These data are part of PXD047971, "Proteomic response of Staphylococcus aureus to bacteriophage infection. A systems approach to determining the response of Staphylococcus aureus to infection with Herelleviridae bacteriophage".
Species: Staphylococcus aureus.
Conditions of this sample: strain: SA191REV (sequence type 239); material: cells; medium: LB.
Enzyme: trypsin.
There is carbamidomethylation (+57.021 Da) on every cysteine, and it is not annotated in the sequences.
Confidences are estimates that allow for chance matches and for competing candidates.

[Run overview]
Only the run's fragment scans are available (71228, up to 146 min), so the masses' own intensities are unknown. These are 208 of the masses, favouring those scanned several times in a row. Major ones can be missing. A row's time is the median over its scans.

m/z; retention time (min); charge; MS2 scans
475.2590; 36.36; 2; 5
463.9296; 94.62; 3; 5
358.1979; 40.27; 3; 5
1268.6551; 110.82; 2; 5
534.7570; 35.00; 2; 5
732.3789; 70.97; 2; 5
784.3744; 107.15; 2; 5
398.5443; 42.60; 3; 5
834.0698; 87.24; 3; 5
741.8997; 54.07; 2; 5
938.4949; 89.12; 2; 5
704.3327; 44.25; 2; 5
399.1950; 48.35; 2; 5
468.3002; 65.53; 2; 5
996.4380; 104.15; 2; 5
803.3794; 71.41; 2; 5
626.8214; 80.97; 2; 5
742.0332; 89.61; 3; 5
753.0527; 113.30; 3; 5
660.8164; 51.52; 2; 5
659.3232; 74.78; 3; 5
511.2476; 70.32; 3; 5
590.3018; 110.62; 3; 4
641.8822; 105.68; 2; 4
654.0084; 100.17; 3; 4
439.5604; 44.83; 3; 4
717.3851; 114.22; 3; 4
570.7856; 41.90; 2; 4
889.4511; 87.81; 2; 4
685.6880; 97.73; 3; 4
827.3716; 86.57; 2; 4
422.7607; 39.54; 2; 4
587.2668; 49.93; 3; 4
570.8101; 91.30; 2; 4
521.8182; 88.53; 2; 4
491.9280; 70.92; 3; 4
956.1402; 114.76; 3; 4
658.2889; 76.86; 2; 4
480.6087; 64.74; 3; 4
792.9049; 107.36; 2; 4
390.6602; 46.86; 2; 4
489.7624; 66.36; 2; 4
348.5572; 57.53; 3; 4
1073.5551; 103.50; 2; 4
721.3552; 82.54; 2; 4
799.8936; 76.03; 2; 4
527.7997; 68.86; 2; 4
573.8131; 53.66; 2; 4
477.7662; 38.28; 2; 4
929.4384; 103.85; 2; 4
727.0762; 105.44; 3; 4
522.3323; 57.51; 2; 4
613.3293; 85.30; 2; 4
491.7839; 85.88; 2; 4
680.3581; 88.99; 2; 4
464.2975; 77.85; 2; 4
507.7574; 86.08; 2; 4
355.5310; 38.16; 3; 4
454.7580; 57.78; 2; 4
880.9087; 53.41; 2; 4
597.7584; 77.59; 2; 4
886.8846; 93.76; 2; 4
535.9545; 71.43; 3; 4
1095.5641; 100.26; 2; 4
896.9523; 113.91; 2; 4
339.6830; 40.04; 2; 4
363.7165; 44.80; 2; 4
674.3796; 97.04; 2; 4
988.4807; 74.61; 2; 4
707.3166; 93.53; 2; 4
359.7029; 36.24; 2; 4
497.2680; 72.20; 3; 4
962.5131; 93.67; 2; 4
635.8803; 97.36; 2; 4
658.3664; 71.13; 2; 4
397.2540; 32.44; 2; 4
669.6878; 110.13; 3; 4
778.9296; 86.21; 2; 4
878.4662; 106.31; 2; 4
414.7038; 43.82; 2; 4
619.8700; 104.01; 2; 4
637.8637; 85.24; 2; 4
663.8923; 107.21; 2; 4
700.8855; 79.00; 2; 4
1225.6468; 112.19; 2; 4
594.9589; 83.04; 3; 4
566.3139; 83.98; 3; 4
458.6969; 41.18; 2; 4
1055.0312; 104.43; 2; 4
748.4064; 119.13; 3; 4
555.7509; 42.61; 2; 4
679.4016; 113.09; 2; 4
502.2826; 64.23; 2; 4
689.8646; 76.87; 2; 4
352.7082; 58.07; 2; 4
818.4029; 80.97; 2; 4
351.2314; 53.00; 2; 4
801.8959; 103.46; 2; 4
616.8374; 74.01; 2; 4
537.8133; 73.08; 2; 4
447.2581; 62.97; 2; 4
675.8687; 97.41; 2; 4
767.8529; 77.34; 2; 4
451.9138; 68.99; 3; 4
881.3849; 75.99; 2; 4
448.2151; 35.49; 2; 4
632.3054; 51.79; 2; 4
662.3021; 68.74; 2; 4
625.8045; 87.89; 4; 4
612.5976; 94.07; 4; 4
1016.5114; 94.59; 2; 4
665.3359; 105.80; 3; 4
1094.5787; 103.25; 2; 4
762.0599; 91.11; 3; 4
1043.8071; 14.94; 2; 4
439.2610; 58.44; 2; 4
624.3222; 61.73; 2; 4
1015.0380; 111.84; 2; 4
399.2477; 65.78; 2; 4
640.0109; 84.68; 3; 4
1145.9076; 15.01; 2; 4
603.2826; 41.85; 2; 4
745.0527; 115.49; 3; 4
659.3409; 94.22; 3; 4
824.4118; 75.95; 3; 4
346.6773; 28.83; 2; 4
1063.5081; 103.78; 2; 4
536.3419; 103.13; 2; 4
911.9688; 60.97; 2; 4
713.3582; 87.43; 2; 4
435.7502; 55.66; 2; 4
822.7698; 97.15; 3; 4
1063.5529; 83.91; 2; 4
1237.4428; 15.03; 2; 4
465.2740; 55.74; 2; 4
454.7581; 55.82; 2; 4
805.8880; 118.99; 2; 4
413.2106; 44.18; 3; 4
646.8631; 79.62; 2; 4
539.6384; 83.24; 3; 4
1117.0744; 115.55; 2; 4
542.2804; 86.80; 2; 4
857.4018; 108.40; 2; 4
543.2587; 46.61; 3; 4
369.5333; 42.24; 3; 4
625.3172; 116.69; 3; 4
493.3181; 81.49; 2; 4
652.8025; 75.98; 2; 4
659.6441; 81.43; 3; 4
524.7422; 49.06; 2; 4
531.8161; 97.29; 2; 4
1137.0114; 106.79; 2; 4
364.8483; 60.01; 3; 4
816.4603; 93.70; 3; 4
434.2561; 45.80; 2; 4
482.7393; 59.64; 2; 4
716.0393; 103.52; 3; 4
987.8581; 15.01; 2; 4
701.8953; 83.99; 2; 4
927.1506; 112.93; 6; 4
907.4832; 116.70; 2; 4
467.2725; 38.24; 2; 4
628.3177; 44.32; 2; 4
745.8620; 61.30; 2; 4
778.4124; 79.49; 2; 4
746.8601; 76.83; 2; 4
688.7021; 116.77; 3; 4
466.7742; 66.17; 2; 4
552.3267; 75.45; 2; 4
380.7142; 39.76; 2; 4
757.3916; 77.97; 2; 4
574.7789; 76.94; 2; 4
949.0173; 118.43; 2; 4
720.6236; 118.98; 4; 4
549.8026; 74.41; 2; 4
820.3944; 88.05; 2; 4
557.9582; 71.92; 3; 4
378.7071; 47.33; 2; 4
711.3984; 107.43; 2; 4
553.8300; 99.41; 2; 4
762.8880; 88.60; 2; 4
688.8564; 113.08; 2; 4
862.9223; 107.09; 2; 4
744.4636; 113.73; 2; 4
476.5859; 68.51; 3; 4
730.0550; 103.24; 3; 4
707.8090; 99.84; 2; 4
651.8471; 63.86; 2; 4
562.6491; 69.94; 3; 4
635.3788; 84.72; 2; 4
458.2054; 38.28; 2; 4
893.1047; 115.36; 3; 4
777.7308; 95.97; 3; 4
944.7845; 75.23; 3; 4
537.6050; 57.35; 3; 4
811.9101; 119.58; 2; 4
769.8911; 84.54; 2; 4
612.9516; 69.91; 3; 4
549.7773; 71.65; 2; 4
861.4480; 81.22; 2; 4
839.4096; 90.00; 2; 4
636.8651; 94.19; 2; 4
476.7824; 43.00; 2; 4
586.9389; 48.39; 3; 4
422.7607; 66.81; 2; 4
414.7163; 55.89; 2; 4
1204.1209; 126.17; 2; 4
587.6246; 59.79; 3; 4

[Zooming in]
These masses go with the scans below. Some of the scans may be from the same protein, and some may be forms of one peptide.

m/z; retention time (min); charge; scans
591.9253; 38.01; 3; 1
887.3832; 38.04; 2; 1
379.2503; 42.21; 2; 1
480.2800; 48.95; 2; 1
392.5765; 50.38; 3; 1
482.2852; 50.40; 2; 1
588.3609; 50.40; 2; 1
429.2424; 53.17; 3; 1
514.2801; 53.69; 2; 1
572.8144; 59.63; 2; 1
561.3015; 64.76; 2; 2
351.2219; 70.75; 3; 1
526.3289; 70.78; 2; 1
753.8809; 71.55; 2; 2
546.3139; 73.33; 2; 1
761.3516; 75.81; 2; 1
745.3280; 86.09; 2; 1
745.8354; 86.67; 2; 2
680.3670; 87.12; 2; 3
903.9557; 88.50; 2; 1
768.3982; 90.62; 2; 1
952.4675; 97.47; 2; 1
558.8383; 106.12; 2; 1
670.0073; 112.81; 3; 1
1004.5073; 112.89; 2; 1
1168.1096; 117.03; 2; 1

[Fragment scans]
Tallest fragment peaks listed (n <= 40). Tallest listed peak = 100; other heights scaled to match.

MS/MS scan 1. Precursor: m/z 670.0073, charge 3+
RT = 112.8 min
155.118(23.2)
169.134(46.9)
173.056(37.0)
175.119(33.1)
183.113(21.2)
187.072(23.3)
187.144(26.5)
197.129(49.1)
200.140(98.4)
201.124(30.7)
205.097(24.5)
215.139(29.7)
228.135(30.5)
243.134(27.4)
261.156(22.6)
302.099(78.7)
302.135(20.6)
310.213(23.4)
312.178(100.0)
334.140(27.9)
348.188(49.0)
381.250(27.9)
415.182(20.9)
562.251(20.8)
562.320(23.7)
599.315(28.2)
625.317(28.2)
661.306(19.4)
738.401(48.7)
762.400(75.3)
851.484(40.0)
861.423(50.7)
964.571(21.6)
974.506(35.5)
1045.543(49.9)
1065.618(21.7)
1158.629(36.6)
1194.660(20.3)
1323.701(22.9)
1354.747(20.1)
Peak labels:
261.156,y2
348.188,y3
562.320,y5
762.400,y7
205.097,b2
334.140,b3
562.251,b5
Candidates: {"FGEIDIMVNNIAETISNK": "90%"}
Source protein: Lipid II isoglutaminyl synthase (glutamine-hydrolyzing) subunit MurT (murT, A0A0H3JUU7)
Probable second peptide in the scan: DGEIVAAPVLALSLSFDHR [z=3] - b2 173.056, y1 175.119, b3 302.099, y2 312.178, b4 415.182, y5 661.306, y7 861.423, y8 974.506, y9 1045.543, y10 1158.629, y12 1354.747

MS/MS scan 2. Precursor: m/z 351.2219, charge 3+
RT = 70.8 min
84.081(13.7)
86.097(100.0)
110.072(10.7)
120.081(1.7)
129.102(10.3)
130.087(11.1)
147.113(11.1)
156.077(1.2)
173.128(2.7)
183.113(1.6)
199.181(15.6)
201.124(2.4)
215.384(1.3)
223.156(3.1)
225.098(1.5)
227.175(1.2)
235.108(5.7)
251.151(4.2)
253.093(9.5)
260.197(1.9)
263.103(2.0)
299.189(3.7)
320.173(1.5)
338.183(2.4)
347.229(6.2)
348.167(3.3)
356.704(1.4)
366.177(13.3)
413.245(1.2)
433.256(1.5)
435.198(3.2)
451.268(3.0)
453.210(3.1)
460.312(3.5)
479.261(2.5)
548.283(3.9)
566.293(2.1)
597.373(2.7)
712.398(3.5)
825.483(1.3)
Peak labels:
147.113,y1
260.197,y2
347.229,y3
460.312,y4
597.373,y5
299.189,y5^2
712.398,y6
356.704,y6^2
825.483,y7
413.245,y7^2
227.175,b2
129.102,y1-H2O
130.087,y1-NH3
199.181,a2
173.128,int. IS-CO
183.113,int. IS-H2O
201.124,int. IS
223.156,int. HI-CO
225.098,int. DH-CO
251.151,int. HI
253.093,int. DH
320.173,int. HIS-H2O
338.183,int. HIS
366.177,int. LDH
451.268,int. HISL
453.210,int. DHIS
479.261,int. ILDH
84.081,immonium K-NH3
86.097,immonium L/I
110.072,immonium H
Candidates: {"IILDHISLK": "99%"}
Source protein: ABC transporter ATP-binding protein (ybbL_2, A0A0D6GXG5)

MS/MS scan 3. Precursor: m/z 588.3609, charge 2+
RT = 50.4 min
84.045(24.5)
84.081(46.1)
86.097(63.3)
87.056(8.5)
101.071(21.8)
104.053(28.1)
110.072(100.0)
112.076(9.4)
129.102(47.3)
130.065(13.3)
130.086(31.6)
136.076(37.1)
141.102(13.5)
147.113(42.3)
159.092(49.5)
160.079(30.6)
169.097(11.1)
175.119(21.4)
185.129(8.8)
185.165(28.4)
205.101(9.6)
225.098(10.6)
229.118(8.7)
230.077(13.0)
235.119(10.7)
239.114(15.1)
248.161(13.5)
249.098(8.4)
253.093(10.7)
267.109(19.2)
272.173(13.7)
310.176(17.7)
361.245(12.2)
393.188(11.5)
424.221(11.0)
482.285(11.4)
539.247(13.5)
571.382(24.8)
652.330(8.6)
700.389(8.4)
Peak labels:
147.113,y1
248.161,y2
361.245,y3
571.382,y5
482.285,y9^2
129.102,y1-H2O
130.086,y1-NH3
185.165,a2
393.188,int. PASH
84.081,immonium K-NH3
86.097,immonium L/I
110.072,immonium H
Candidates: {"LVPASHPILTK": "99%"}
Source protein: Peptide deformylase-like (SAV1215, P63921)

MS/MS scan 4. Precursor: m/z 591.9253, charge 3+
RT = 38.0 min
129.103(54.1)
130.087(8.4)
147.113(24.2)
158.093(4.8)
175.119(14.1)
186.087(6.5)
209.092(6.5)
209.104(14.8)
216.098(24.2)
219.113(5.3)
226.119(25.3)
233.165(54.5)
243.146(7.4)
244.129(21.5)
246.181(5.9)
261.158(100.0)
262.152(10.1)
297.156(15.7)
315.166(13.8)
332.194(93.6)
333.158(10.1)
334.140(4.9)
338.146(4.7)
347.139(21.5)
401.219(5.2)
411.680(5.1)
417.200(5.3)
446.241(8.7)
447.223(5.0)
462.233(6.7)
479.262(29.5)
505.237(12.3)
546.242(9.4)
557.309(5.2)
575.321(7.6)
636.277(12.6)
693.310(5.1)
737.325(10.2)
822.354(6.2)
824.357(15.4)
Peak labels:
175.119,y1
262.152,y2
505.237,y4
636.277,y5
737.325,y6
824.357,y7
209.104,b2
417.200,b4
546.242,b5
693.310,b6
822.354,b7
411.680,b7^2
158.093,y1-NH3
Candidates: {"AHAHEFEQSTMNESR": "99%"}
Source protein: Lipid II isoglutaminyl synthase (glutamine-hydrolyzing) subunit MurT (murT, A0A0H3JUU7)

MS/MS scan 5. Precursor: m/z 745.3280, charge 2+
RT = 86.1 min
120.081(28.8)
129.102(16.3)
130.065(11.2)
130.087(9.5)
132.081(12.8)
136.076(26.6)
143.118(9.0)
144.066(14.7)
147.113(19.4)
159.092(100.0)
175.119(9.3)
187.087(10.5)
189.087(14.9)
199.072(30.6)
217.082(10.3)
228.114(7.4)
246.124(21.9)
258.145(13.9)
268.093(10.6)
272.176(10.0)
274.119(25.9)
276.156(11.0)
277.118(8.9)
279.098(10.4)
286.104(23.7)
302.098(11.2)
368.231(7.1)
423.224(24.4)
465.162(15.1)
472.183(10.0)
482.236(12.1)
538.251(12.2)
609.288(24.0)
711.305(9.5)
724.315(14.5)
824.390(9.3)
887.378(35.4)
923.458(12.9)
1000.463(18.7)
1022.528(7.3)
Peak labels:
147.113,y1
276.156,y2
423.224,y3
538.251,y4
609.288,y5
724.315,y6
887.378,y7
1000.463,y8
217.082,b2
129.102,y1-H2O
130.087,y1-NH3
258.145,y2-H2O
199.072,b2-H2O
286.104,b3-H2O
472.183,b4-H2O
189.087,a2
246.124,int. SW-CO
274.119,int. SW
277.118,int. FE
279.098,int. YD
302.098,int. DAD
465.162,int. YDAD
120.081,immonium F
136.076,immonium Y
159.092,immonium W
Candidates: {"DTSWIYDADFEK": "99%"}
Source protein: Lipid II isoglutaminyl synthase (glutamine-hydrolyzing) subunit MurT (murT, A0A0H3JUU7)

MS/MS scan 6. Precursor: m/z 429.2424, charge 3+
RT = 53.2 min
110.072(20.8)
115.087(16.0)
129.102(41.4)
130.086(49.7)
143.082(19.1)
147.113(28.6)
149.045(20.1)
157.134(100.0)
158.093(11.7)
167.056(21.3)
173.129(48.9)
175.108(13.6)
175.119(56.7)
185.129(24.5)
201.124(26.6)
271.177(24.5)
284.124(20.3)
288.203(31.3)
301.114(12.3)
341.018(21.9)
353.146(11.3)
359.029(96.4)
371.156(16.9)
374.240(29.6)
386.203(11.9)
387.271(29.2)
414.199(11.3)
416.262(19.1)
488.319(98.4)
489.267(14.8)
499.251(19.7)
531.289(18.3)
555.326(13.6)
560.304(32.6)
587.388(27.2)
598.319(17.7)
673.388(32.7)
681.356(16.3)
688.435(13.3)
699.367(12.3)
Peak labels:
147.113,y1
555.326,y5
129.102,y1-H2O
130.086,y1-NH3
175.108,a2
110.072,immonium H
Candidates: {"TTTSNLIGHTLK": "60%"}
Source protein: Lipid II isoglutaminyl synthase (glutamine-hydrolyzing) subunit MurT (murT, A0A0H3JUU7), if the peptide is right

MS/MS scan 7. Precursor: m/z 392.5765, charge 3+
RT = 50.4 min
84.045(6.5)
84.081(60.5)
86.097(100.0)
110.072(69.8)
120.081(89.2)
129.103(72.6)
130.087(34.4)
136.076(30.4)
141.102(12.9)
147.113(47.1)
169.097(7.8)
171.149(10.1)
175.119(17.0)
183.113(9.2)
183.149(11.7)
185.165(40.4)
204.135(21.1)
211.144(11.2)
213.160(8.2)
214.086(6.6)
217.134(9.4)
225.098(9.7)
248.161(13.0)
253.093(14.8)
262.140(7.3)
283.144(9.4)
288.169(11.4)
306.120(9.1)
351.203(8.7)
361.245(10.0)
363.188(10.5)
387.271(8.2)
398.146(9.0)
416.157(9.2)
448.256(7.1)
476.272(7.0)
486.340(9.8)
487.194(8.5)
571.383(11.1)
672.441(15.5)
Same neutral mass as scan 3, at another charge and at about the same time. The peaks in common include scan 3's y1, y2, y3 and y5.
Peak labels:
147.113,y1
248.161,y2
361.245,y3
571.383,y5
213.160,b2
129.103,y1-H2O
130.087,y1-NH3
185.165,a2
84.081,immonium K-NH3
86.097,immonium L/I
110.072,immonium H
Candidates: {"LVPASHPILTK": "99%"}
Source protein: Peptide deformylase-like (SAV1215, P63921)
Probable second peptide in the scan: HDYALKPFGK [z=3] - y2 204.135, b2 253.093, y3 351.203, b3 416.157, y4 448.256, b4 487.194

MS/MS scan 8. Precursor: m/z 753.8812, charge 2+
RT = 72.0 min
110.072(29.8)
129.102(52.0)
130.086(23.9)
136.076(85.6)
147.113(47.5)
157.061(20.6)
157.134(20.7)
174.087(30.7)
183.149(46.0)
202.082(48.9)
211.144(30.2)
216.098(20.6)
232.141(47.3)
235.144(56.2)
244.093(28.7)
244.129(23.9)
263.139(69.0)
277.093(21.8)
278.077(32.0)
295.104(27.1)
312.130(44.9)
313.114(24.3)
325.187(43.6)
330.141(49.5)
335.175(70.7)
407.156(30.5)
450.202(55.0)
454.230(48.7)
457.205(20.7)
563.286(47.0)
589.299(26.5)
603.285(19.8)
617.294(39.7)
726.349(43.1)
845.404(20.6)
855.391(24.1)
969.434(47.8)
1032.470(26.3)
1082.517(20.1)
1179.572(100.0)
Peak labels:
232.141,y2
603.285,y6
1032.470,y10
263.139,b2
330.141,y3-NH3
235.144,a2
244.093,int. ADG
457.205,int. LNDN
136.076,immonium Y
Candidates: {"VYVISLNDNAADGR": "90%"}
Source protein: Lipid II isoglutaminyl synthase (glutamine-hydrolyzing) subunit MurT (murT, A0A0H3JUU7)
Probable second peptide in the scan: NSQPLNEYIDGMK [z=2] - y1 147.113, b2 202.082, y3 335.175, y4 450.202, y5 563.286, y6 726.349, y7 855.391, y8 969.434, y9 1082.517, y10 1179.572

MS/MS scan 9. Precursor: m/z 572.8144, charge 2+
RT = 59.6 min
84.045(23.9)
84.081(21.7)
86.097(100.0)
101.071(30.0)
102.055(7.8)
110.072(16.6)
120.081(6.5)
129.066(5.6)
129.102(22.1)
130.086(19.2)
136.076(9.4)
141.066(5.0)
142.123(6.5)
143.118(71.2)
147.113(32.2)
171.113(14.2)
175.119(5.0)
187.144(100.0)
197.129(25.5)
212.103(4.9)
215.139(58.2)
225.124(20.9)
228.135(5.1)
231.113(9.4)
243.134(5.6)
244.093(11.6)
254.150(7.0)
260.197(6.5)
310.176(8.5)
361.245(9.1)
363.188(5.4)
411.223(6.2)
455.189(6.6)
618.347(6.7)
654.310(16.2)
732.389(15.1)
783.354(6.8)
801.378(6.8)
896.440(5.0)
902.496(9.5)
Peak labels:
147.113,y1
260.197,y2
361.245,y3
618.347,y5
732.389,y6
902.496,y8
243.134,b2
129.102,y1-H2O
130.086,y1-NH3
225.124,b2-H2O
102.055,a1
215.139,a2
84.045,immonium E-H2O
84.081,immonium K-NH3
86.097,immonium L/I
101.071,immonium Q
Candidates: {"ELGLNEQTIK": "99%"}
Source protein: Lipid II isoglutaminyl synthase (glutamine-hydrolyzing) subunit MurT (murT, A0A0H3JUU7)

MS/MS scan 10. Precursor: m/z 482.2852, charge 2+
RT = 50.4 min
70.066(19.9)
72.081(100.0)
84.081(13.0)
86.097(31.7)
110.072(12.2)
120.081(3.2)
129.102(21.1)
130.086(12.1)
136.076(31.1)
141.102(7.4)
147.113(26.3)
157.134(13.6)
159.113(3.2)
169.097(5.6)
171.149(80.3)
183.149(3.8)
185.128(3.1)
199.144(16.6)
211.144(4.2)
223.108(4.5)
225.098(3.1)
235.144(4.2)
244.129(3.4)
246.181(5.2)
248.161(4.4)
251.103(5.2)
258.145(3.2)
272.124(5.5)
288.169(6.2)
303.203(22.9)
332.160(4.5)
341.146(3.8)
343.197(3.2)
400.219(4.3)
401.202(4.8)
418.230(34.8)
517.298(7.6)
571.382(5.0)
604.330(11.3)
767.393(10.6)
Relative to scan 3, the neutral mass is about 212.15 Da lighter. Recurring here: scan 3's y1, y2 and y5.
Peak labels:
147.113,y1
248.161,y2
571.382,y5
169.097,b2
129.102,y1-H2O
130.086,y1-NH3
400.219,b8-H2O^2
141.102,a2
70.066,immonium P
84.081,immonium K-NH3
86.097,immonium L/I
110.072,immonium H
Candidates: {"PASHPILTK": "70%"}
Source protein: Peptide deformylase-like (SAV1215, P63921), if the peptide is right

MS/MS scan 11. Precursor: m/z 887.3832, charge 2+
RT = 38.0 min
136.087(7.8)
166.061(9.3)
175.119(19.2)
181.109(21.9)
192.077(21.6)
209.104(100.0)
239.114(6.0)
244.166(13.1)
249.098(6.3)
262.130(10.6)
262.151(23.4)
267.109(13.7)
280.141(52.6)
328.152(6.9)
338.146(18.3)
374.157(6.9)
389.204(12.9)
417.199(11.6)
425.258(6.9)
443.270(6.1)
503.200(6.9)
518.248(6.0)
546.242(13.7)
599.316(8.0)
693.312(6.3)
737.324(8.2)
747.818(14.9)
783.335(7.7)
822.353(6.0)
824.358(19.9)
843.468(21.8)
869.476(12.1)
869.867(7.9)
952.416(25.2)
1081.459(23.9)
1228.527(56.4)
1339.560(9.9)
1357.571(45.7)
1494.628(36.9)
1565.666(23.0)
Same neutral mass as scan 4, at another charge and at about the same time. Recurring here: scan 4's b4, b5, b6, b7, y1, y2, y6 and y7.
Peak labels:
175.119,y1
262.151,y2
737.324,y6
824.358,y7
952.416,y8
1081.459,y9
1228.527,y10
1357.571,y11
1494.628,y12
747.818,y12^2
1565.666,y13
783.335,y13^2
209.104,b2
280.141,b3
417.199,b4
546.242,b5
693.312,b6
822.353,b7
1339.560,y11-H2O
262.130,b3-H2O
181.109,a2
389.204,a4
518.248,a5
239.114,int. HE-CO
249.098,int. HE-H2O
267.109,int. HE
338.146,int. AHE
Candidates: {"AHAHEFEQSTMNESR": "99%"}
Source protein: Lipid II isoglutaminyl synthase (glutamine-hydrolyzing) subunit MurT (murT, A0A0H3JUU7)

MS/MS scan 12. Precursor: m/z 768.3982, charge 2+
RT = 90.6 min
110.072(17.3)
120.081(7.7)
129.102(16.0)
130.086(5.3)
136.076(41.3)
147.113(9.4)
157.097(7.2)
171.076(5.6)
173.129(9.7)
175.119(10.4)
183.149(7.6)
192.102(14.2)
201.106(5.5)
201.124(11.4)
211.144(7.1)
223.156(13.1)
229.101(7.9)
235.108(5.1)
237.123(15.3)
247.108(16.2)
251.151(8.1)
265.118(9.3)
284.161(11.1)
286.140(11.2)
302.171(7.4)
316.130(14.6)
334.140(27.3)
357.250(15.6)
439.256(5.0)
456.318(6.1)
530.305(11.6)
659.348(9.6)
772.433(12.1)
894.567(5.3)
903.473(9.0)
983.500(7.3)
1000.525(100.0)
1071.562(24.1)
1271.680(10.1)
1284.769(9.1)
Peak labels:
175.119,y1
530.305,y4
659.348,y5
772.433,y6
903.473,y7
1000.525,y8
1071.562,y9
1271.680,y11
265.118,b2
983.500,y8-NH3
247.108,b2-H2O
334.140,b3-H2O
237.123,a2
173.129,int. SL-CO
201.106,int. PM-CO
201.124,int. SL
229.101,int. PM
284.161,int. TSL-H2O
302.171,int. TSL
136.076,immonium Y
Candidates: {"YTSLAPMLEQLNR": "99%"}
Source protein: Lipid II isoglutaminyl synthase (glutamine-hydrolyzing) subunit MurT (murT, A0A0H3JUU7)

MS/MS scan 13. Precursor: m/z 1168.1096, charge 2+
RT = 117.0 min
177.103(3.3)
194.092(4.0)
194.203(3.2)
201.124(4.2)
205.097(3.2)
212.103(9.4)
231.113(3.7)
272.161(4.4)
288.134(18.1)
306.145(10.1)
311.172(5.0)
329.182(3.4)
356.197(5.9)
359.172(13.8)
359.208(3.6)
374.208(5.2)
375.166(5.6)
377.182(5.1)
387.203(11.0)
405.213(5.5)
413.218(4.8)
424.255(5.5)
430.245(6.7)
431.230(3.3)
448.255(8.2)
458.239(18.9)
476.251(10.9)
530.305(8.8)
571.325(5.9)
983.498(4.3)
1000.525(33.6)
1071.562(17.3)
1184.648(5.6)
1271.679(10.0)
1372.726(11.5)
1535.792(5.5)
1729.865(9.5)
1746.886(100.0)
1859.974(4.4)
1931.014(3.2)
Relative to scan 12, this peptide measures about 799.42 Da heavier. Shared peaks include that scan's y4, y8, y9 and y11.
Peak labels:
530.305,y4
1000.525,y8
1071.562,y9
1184.648,y10
1271.679,y11
1372.726,y12
1535.792,y13
1746.886,y15
1859.974,y16
1931.014,y17
205.097,b2
306.145,b3
405.213,b4
476.251,b5
983.498,y8-NH3
1729.865,y15-NH3
288.134,b3-H2O
387.203,b4-H2O
458.239,b5-H2O
571.325,b6-H2O
177.103,a2
448.255,a5
201.124,int. TV
212.103,int. PN
272.161,int. TVA
375.166,int. PNY
Candidates: {"GFTVAIPNYTSLAPMLEQLNR": "99%"}
Source protein: Lipid II isoglutaminyl synthase (glutamine-hydrolyzing) subunit MurT (murT, A0A0H3JUU7)

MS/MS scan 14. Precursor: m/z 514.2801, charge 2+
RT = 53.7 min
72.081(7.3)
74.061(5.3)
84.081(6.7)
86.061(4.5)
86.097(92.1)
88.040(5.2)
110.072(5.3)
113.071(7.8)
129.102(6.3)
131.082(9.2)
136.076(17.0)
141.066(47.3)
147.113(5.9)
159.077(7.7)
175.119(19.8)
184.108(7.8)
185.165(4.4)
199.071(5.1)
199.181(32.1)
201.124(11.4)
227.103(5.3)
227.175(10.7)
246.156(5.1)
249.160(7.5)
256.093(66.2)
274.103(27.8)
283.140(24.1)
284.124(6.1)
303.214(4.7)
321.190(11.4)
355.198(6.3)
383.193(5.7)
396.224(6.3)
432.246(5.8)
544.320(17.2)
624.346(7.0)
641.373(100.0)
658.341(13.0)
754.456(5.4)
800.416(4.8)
Peak labels:
175.119,y1
246.156,y2
544.320,y5
641.373,y6
321.190,y6^2
754.456,y7
159.077,b2
274.103,b3
624.346,y6-NH3
141.066,b2-H2O
256.093,b3-H2O
131.082,a2
283.140,int. PGQ
383.193,int. DLPG
396.224,int. LPGQ
74.061,immonium T
86.097,immonium L/I
88.040,immonium D
Candidates: {"GTDLPGQIAR": "99%"}
Source protein: Lipid II isoglutaminyl synthase (glutamine-hydrolyzing) subunit MurT (murT, A0A0H3JUU7)

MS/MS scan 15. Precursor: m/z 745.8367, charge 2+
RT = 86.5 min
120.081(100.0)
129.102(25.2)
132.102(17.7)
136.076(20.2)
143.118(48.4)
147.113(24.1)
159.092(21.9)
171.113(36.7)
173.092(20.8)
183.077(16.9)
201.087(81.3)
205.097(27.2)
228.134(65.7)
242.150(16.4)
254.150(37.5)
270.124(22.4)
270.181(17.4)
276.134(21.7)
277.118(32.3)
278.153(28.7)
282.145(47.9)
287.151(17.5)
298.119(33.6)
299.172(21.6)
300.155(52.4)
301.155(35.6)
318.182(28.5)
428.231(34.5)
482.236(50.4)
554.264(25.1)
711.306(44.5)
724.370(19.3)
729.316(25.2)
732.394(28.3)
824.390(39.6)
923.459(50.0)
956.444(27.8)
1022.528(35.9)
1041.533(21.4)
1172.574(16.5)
Peak labels:
147.113,y1
278.153,y2
554.264,y4
724.370,y6
205.097,b2
129.102,y1-H2O
120.081,immonium F
Candidates: {"FGSTNEMGIFEMK": "90%"}
Source protein: DNA repair protein RadA (radA, A0A6G4IW38)
Probable second peptide in the scan: GIEGLVVIGGDGSYR [z=2] - b2 171.113, b3 300.155, y4 482.236, y7 711.306, y8 824.390, y9 923.459, y10 1022.528

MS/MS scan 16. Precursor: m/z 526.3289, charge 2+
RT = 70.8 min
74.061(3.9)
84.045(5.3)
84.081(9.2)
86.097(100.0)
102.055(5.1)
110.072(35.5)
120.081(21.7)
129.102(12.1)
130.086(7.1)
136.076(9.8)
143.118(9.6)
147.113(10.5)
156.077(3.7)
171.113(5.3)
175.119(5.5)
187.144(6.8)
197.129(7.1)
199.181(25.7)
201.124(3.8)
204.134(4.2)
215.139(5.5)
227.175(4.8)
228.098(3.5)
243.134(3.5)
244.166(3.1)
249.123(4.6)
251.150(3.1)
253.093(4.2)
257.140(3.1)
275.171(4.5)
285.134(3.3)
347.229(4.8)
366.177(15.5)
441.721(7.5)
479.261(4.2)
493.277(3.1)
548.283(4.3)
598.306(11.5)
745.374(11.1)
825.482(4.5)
The same neutral mass as scan 2, at another charge and at about the same time. Shared peaks include that scan's b2, y1, y3 and y7.
Peak labels:
147.113,y1
347.229,y3
825.482,y7
227.175,b2
129.102,y1-H2O
130.086,y1-NH3
199.181,a2
201.124,int. IS
251.150,int. HI
253.093,int. DH
366.177,int. LDH
479.261,int. ILDH
84.081,immonium K-NH3
86.097,immonium L/I
110.072,immonium H
Candidates: {"IILDHISLK": "90%"}
Source protein: ABC transporter ATP-binding protein (ybbL_2, A0A0D6GXG5)

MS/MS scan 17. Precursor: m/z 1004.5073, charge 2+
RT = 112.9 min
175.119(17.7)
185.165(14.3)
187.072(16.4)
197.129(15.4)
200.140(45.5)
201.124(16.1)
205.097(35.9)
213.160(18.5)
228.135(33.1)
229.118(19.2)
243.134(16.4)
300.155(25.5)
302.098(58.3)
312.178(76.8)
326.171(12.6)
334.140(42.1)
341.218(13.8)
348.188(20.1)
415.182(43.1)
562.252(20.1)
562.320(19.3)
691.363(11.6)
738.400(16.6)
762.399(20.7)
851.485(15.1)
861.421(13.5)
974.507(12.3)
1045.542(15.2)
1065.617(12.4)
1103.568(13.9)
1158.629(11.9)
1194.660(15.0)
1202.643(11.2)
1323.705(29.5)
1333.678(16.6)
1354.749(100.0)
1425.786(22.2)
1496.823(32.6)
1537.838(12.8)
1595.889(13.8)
The same neutral mass as scan 1, at another charge and at about the same time. The peaks in common include scan 1's b2, b3, b5, y3, y5 and y7.
Peak labels:
348.188,y3
562.320,y5
691.363,y6
762.399,y7
1103.568,y10
1202.643,y11
1333.678,y12
205.097,b2
334.140,b3
562.252,b5
300.155,int. GEI
415.182,int. GEID
Candidates: {"FGEIDIMVNNIAETISNK": "99%"}
Source protein: Lipid II isoglutaminyl synthase (glutamine-hydrolyzing) subunit MurT (murT, A0A0H3JUU7)

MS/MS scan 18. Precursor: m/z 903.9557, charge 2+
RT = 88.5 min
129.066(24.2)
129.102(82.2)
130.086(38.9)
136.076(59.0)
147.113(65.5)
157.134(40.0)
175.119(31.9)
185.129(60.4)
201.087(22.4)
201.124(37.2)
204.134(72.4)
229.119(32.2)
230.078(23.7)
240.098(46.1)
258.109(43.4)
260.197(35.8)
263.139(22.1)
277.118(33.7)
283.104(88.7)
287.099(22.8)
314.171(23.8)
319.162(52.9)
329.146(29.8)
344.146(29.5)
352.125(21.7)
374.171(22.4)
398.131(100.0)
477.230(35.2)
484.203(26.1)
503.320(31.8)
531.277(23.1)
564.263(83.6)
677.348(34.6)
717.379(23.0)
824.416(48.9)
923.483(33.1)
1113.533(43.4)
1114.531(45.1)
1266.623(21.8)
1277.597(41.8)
Peak labels:
147.113,y1
204.134,y2
319.162,y3
477.230,y5
564.263,y6
677.348,y7
824.416,y8
923.483,y9
1266.623,y12
185.129,b2
314.171,b3
129.102,y1-H2O
130.086,y1-NH3
157.134,a2
329.146,int. AEQ
344.146,int. DDI
Candidates: {"LAEQVDDIVFISGTN[Deamidated]GK": "99%"}
Source protein: Lipid II isoglutaminyl synthase (glutamine-hydrolyzing) subunit MurT (murT, A0A0H3JUU7)

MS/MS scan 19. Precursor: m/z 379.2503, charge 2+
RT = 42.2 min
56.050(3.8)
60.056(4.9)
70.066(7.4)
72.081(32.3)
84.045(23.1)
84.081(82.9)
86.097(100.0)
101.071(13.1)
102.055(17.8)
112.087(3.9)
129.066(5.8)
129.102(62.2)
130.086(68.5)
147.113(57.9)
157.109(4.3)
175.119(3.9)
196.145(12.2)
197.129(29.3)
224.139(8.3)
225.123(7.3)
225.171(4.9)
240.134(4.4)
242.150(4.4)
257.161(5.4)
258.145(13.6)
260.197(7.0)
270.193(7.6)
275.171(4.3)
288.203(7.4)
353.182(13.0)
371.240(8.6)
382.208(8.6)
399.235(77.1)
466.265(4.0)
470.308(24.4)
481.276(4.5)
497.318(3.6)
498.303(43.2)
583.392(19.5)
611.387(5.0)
Peak labels:
147.113,y1
260.197,y2
399.235,b4
498.303,b5
611.387,b6
129.102,y1-H2O
130.086,y1-NH3
382.208,b4-NH3
481.276,b5-NH3
371.240,a4
470.308,a5
583.392,a6
72.081,immonium V
84.045,immonium Q-NH3
84.081,immonium K-NH3
86.097,immonium L/I
101.071,immonium Q
Candidates: {"KAQAVIK": "65%"}
Source protein: a variant or close relative of Peptide deformylase-like (SAV1215, P63921), if the peptide is right

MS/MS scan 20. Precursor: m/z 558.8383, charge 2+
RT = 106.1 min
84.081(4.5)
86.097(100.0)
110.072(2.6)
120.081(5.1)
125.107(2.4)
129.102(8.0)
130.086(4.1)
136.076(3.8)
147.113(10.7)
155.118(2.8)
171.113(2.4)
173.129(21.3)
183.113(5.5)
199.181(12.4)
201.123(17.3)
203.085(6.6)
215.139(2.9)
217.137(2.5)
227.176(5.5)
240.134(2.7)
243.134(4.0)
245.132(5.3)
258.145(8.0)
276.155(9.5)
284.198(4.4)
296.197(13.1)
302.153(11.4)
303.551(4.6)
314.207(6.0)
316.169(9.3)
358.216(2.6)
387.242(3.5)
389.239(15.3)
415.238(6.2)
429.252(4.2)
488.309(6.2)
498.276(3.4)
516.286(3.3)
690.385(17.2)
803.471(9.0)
Peak labels:
147.113,y1
276.155,y2
389.239,y3
488.309,y4
690.385,y6
803.471,y7
201.123,b2
314.207,b3
129.102,y1-H2O
130.086,y1-NH3
258.145,y2-H2O
183.113,b2-H2O
296.197,b3-H2O
173.129,a2
171.113,int. AV
199.181,int. LL-CO
203.085,int. MA
215.139,int. LE-CO
217.137,int. LM-CO
227.176,int. LL
243.134,int. LE
245.132,int. LM
284.198,int. AVL
302.153,int. MAV
316.169,int. LMA
358.216,int. LLM
415.238,int. LMAV
429.252,int. LLMA
84.081,immonium K-NH3
86.097,immonium L/I
Candidates: {"LSLLMAVLEK": "99%"}
Source protein: DNA repair protein RadA (radA, A0A6G4IW38)

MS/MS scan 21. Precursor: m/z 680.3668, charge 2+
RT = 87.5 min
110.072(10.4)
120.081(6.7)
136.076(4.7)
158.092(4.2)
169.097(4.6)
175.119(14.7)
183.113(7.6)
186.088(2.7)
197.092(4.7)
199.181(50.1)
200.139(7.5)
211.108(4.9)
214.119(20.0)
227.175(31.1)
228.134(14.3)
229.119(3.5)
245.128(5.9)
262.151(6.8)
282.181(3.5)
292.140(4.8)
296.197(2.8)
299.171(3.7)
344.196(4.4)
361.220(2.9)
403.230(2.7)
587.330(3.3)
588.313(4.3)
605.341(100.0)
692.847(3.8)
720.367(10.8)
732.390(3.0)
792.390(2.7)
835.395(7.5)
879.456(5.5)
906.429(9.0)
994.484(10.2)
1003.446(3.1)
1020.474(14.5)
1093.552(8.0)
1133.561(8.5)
Peak labels:
175.119,y1
262.151,y2
361.220,y3
605.341,y5
720.367,y6
835.395,y7
906.429,y8
1020.474,y9
1133.561,y10
227.175,b2
158.092,y1-NH3
344.196,y3-NH3
587.330,y5-H2O
588.313,y5-NH3
1003.446,y9-NH3
199.181,a2
186.088,int. NA
200.139,int. LN-CO
228.134,int. LN
245.128,int. PF
299.171,int. LNA
120.081,immonium F
Candidates: {"LLLNADDPFVSR": "99%"}
Source protein: Lipid II isoglutaminyl synthase (glutamine-hydrolyzing) subunit MurT (murT, A0A0H3JUU7)

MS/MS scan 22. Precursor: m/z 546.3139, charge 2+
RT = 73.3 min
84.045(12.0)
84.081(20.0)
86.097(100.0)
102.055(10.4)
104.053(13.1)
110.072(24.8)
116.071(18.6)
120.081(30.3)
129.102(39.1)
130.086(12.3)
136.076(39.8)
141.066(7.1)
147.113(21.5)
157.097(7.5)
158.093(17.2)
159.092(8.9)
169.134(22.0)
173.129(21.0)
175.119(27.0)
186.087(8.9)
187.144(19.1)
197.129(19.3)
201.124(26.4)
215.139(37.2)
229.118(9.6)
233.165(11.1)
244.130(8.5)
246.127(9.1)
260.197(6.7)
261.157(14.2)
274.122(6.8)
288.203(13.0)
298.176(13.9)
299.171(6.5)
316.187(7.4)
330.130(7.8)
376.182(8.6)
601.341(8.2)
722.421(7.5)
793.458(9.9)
Peak labels:
175.119,y1
288.203,y2
722.421,y6
793.458,y7
186.087,b2
299.171,b3
158.093,a2
86.097,immonium L/I
136.076,immonium Y
Candidates: {"NALAAYTVLR": "65%"}
Source protein: Lipid II isoglutaminyl synthase (glutamine-hydrolyzing) subunit MurT (murT, A0A0H3JUU7), if the peptide is right

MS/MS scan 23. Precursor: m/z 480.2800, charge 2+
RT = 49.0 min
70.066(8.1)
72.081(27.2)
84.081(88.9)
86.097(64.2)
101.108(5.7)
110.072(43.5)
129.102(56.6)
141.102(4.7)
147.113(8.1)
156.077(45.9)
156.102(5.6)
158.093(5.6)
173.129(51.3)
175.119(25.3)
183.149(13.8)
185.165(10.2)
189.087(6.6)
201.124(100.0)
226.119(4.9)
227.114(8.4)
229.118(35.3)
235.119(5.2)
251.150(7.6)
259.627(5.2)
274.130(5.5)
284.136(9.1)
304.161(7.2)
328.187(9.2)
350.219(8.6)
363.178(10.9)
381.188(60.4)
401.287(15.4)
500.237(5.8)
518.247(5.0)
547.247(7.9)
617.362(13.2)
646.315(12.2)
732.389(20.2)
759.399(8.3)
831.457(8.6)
Peak labels:
175.119,y1
401.287,y3
617.362,y5
732.389,y6
831.457,y7
158.093,y1-NH3
101.108,a1
72.081,immonium V
84.081,immonium K-NH3
86.097,immonium L/I
Candidates: {"KVDTDILR": "99%"}
Source protein: a variant or close relative of Lipid II isoglutaminyl synthase (glutamine-hydrolyzing) subunit MurT (murT, A0A0H3JUU7)

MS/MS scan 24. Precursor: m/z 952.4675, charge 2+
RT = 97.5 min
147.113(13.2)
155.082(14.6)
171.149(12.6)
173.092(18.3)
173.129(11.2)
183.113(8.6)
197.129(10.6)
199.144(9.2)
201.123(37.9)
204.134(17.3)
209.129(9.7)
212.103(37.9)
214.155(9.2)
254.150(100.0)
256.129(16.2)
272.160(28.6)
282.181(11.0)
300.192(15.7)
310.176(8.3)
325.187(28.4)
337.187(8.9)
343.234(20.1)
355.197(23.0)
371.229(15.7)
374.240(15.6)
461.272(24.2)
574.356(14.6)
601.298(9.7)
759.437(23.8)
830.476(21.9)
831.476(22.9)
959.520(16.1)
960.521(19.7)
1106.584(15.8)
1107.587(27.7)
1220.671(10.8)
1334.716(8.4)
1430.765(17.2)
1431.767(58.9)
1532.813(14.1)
Peak labels:
147.113,y1
214.155,a2
Candidates: {"QICNLFSPTSGELYFK": "60%"}
Source protein: ABC transporter ATP-binding protein (ybbL_2, A0A0D6GXG5), if the peptide is right
Probable second peptide in the scan: ATVVTPNLFEAGQLSGLGK [z=2] - b2 173.092, y2 204.134, b3 272.160, b4 371.229, y4 374.240, y5 461.272, y6 574.356, y8 759.437, y9 830.476, y10 959.520, y11 1106.584, y14 1430.765

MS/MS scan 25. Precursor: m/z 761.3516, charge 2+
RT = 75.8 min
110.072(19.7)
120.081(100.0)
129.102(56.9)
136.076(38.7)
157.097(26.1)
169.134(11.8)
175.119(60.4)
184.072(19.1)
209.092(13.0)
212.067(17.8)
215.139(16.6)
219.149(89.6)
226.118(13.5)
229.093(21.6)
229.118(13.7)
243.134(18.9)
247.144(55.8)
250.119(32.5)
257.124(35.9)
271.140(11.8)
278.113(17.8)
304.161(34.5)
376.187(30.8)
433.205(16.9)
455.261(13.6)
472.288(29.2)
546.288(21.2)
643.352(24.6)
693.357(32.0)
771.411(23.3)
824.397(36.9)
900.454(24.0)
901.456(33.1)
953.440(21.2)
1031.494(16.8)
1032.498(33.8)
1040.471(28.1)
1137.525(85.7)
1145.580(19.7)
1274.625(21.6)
Peak labels:
175.119,y1
304.161,y2
433.205,y3
546.288,y4
693.357,y5
824.397,y6
953.440,y7
1040.471,y8
1137.525,y9
157.097,b2
271.140,b3
129.102,a2
215.139,int. LE-CO
229.093,int. NN
243.134,int. LE
120.081,immonium F
Candidates: {"GVNNPSEMFLEER": "99%"}
Source protein: DNA repair protein RadA (radA, A0A6G4IW38)
Probable second peptide in the scan: FVELMEQGNPSLR [z=2] - b2 247.144, b3 376.187, y4 472.288, y6 643.352, y7 771.411, y8 900.454, y9 1031.494

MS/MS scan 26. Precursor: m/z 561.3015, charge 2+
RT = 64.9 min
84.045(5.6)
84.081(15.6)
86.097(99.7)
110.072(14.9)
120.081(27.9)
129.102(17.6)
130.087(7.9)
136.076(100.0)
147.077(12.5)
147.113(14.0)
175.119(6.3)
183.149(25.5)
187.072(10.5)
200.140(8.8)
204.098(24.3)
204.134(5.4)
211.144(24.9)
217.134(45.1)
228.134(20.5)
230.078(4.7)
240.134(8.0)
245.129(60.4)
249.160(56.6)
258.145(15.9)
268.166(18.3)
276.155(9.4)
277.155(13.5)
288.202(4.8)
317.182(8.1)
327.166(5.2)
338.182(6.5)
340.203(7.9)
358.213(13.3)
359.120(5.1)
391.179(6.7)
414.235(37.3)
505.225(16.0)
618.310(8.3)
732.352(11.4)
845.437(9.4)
Peak labels:
147.113,y1
276.155,y2
391.179,y3
505.225,y4
618.310,y5
732.352,y6
845.437,y7
277.155,b2
129.102,y1-H2O
130.087,y1-NH3
258.145,y2-H2O
249.160,a2
200.140,int. LN-CO
228.134,int. LN
230.078,int. ND
359.120,int. NDE
84.045,immonium E-H2O
84.081,immonium K-NH3
86.097,immonium L/I
136.076,immonium Y
Candidates: {"LYLNINDEK": "90%"}
Source protein: Lipid II isoglutaminyl synthase (glutamine-hydrolyzing) subunit MurT (murT, A0A0H3JUU7)

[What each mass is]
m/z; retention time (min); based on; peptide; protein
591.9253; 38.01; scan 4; AHAHEFEQSTMNESR; murT
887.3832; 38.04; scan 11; AHAHEFEQSTMNESR; murT
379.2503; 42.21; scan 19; KAQAVIK (uncertain); a variant or close relative of SAV1215, if the peptide is right
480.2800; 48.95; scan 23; KVDTDILR; a variant or close relative of murT
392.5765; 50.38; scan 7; LVPASHPILTK; SAV1215
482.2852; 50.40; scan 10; PASHPILTK (uncertain); SAV1215, if the peptide is right
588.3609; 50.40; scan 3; LVPASHPILTK; SAV1215
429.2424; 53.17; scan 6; TTTSNLIGHTLK (uncertain); murT, if the peptide is right
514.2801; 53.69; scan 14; GTDLPGQIAR; murT
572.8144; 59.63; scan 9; ELGLNEQTIK; murT
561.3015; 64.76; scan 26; LYLNINDEK; murT
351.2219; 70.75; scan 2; IILDHISLK; ABC transporter ATP-binding protein (A0A0D6GXG5)
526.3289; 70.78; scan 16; IILDHISLK; ABC transporter ATP-binding protein (A0A0D6GXG5)
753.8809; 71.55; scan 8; VYVISLNDNAADGR; murT
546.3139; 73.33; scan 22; NALAAYTVLR (uncertain); murT, if the peptide is right
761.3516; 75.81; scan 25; GVNNPSEMFLEER; radA
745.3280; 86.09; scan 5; DTSWIYDADFEK; murT
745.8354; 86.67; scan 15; FGSTNEMGIFEMK; radA
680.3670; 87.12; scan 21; LLLNADDPFVSR; murT
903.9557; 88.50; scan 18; LAEQVDDIVFISGTN[Deamidated]GK; murT
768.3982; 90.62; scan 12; YTSLAPMLEQLNR; murT
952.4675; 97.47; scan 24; QICNLFSPTSGELYFK (uncertain); ABC transporter ATP-binding protein (A0A0D6GXG5), if the peptide is right
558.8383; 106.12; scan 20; LSLLMAVLEK; radA
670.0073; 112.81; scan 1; FGEIDIMVNNIAETISNK; murT
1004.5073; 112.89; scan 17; FGEIDIMVNNIAETISNK; murT
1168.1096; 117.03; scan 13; GFTVAIPNYTSLAPMLEQLNR; murT

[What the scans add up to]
- Scans 1, 4, 5, 8, 9, 11, 12, 13, 14, 17, 18, 21, 23 and 26: 12 peptides of Lipid II isoglutaminyl synthase (glutamine-hydrolyzing) subunit MurT (murT, A0A0H3JUU7) or of its close relatives. Scans 6 and 22 may belong here too.
- Scans 15, 20 and 25: 3 peptides of DNA repair protein RadA (radA, A0A6G4IW38). These scans cover residues 254-266, 272-284 and 331-340 of its 454 residues.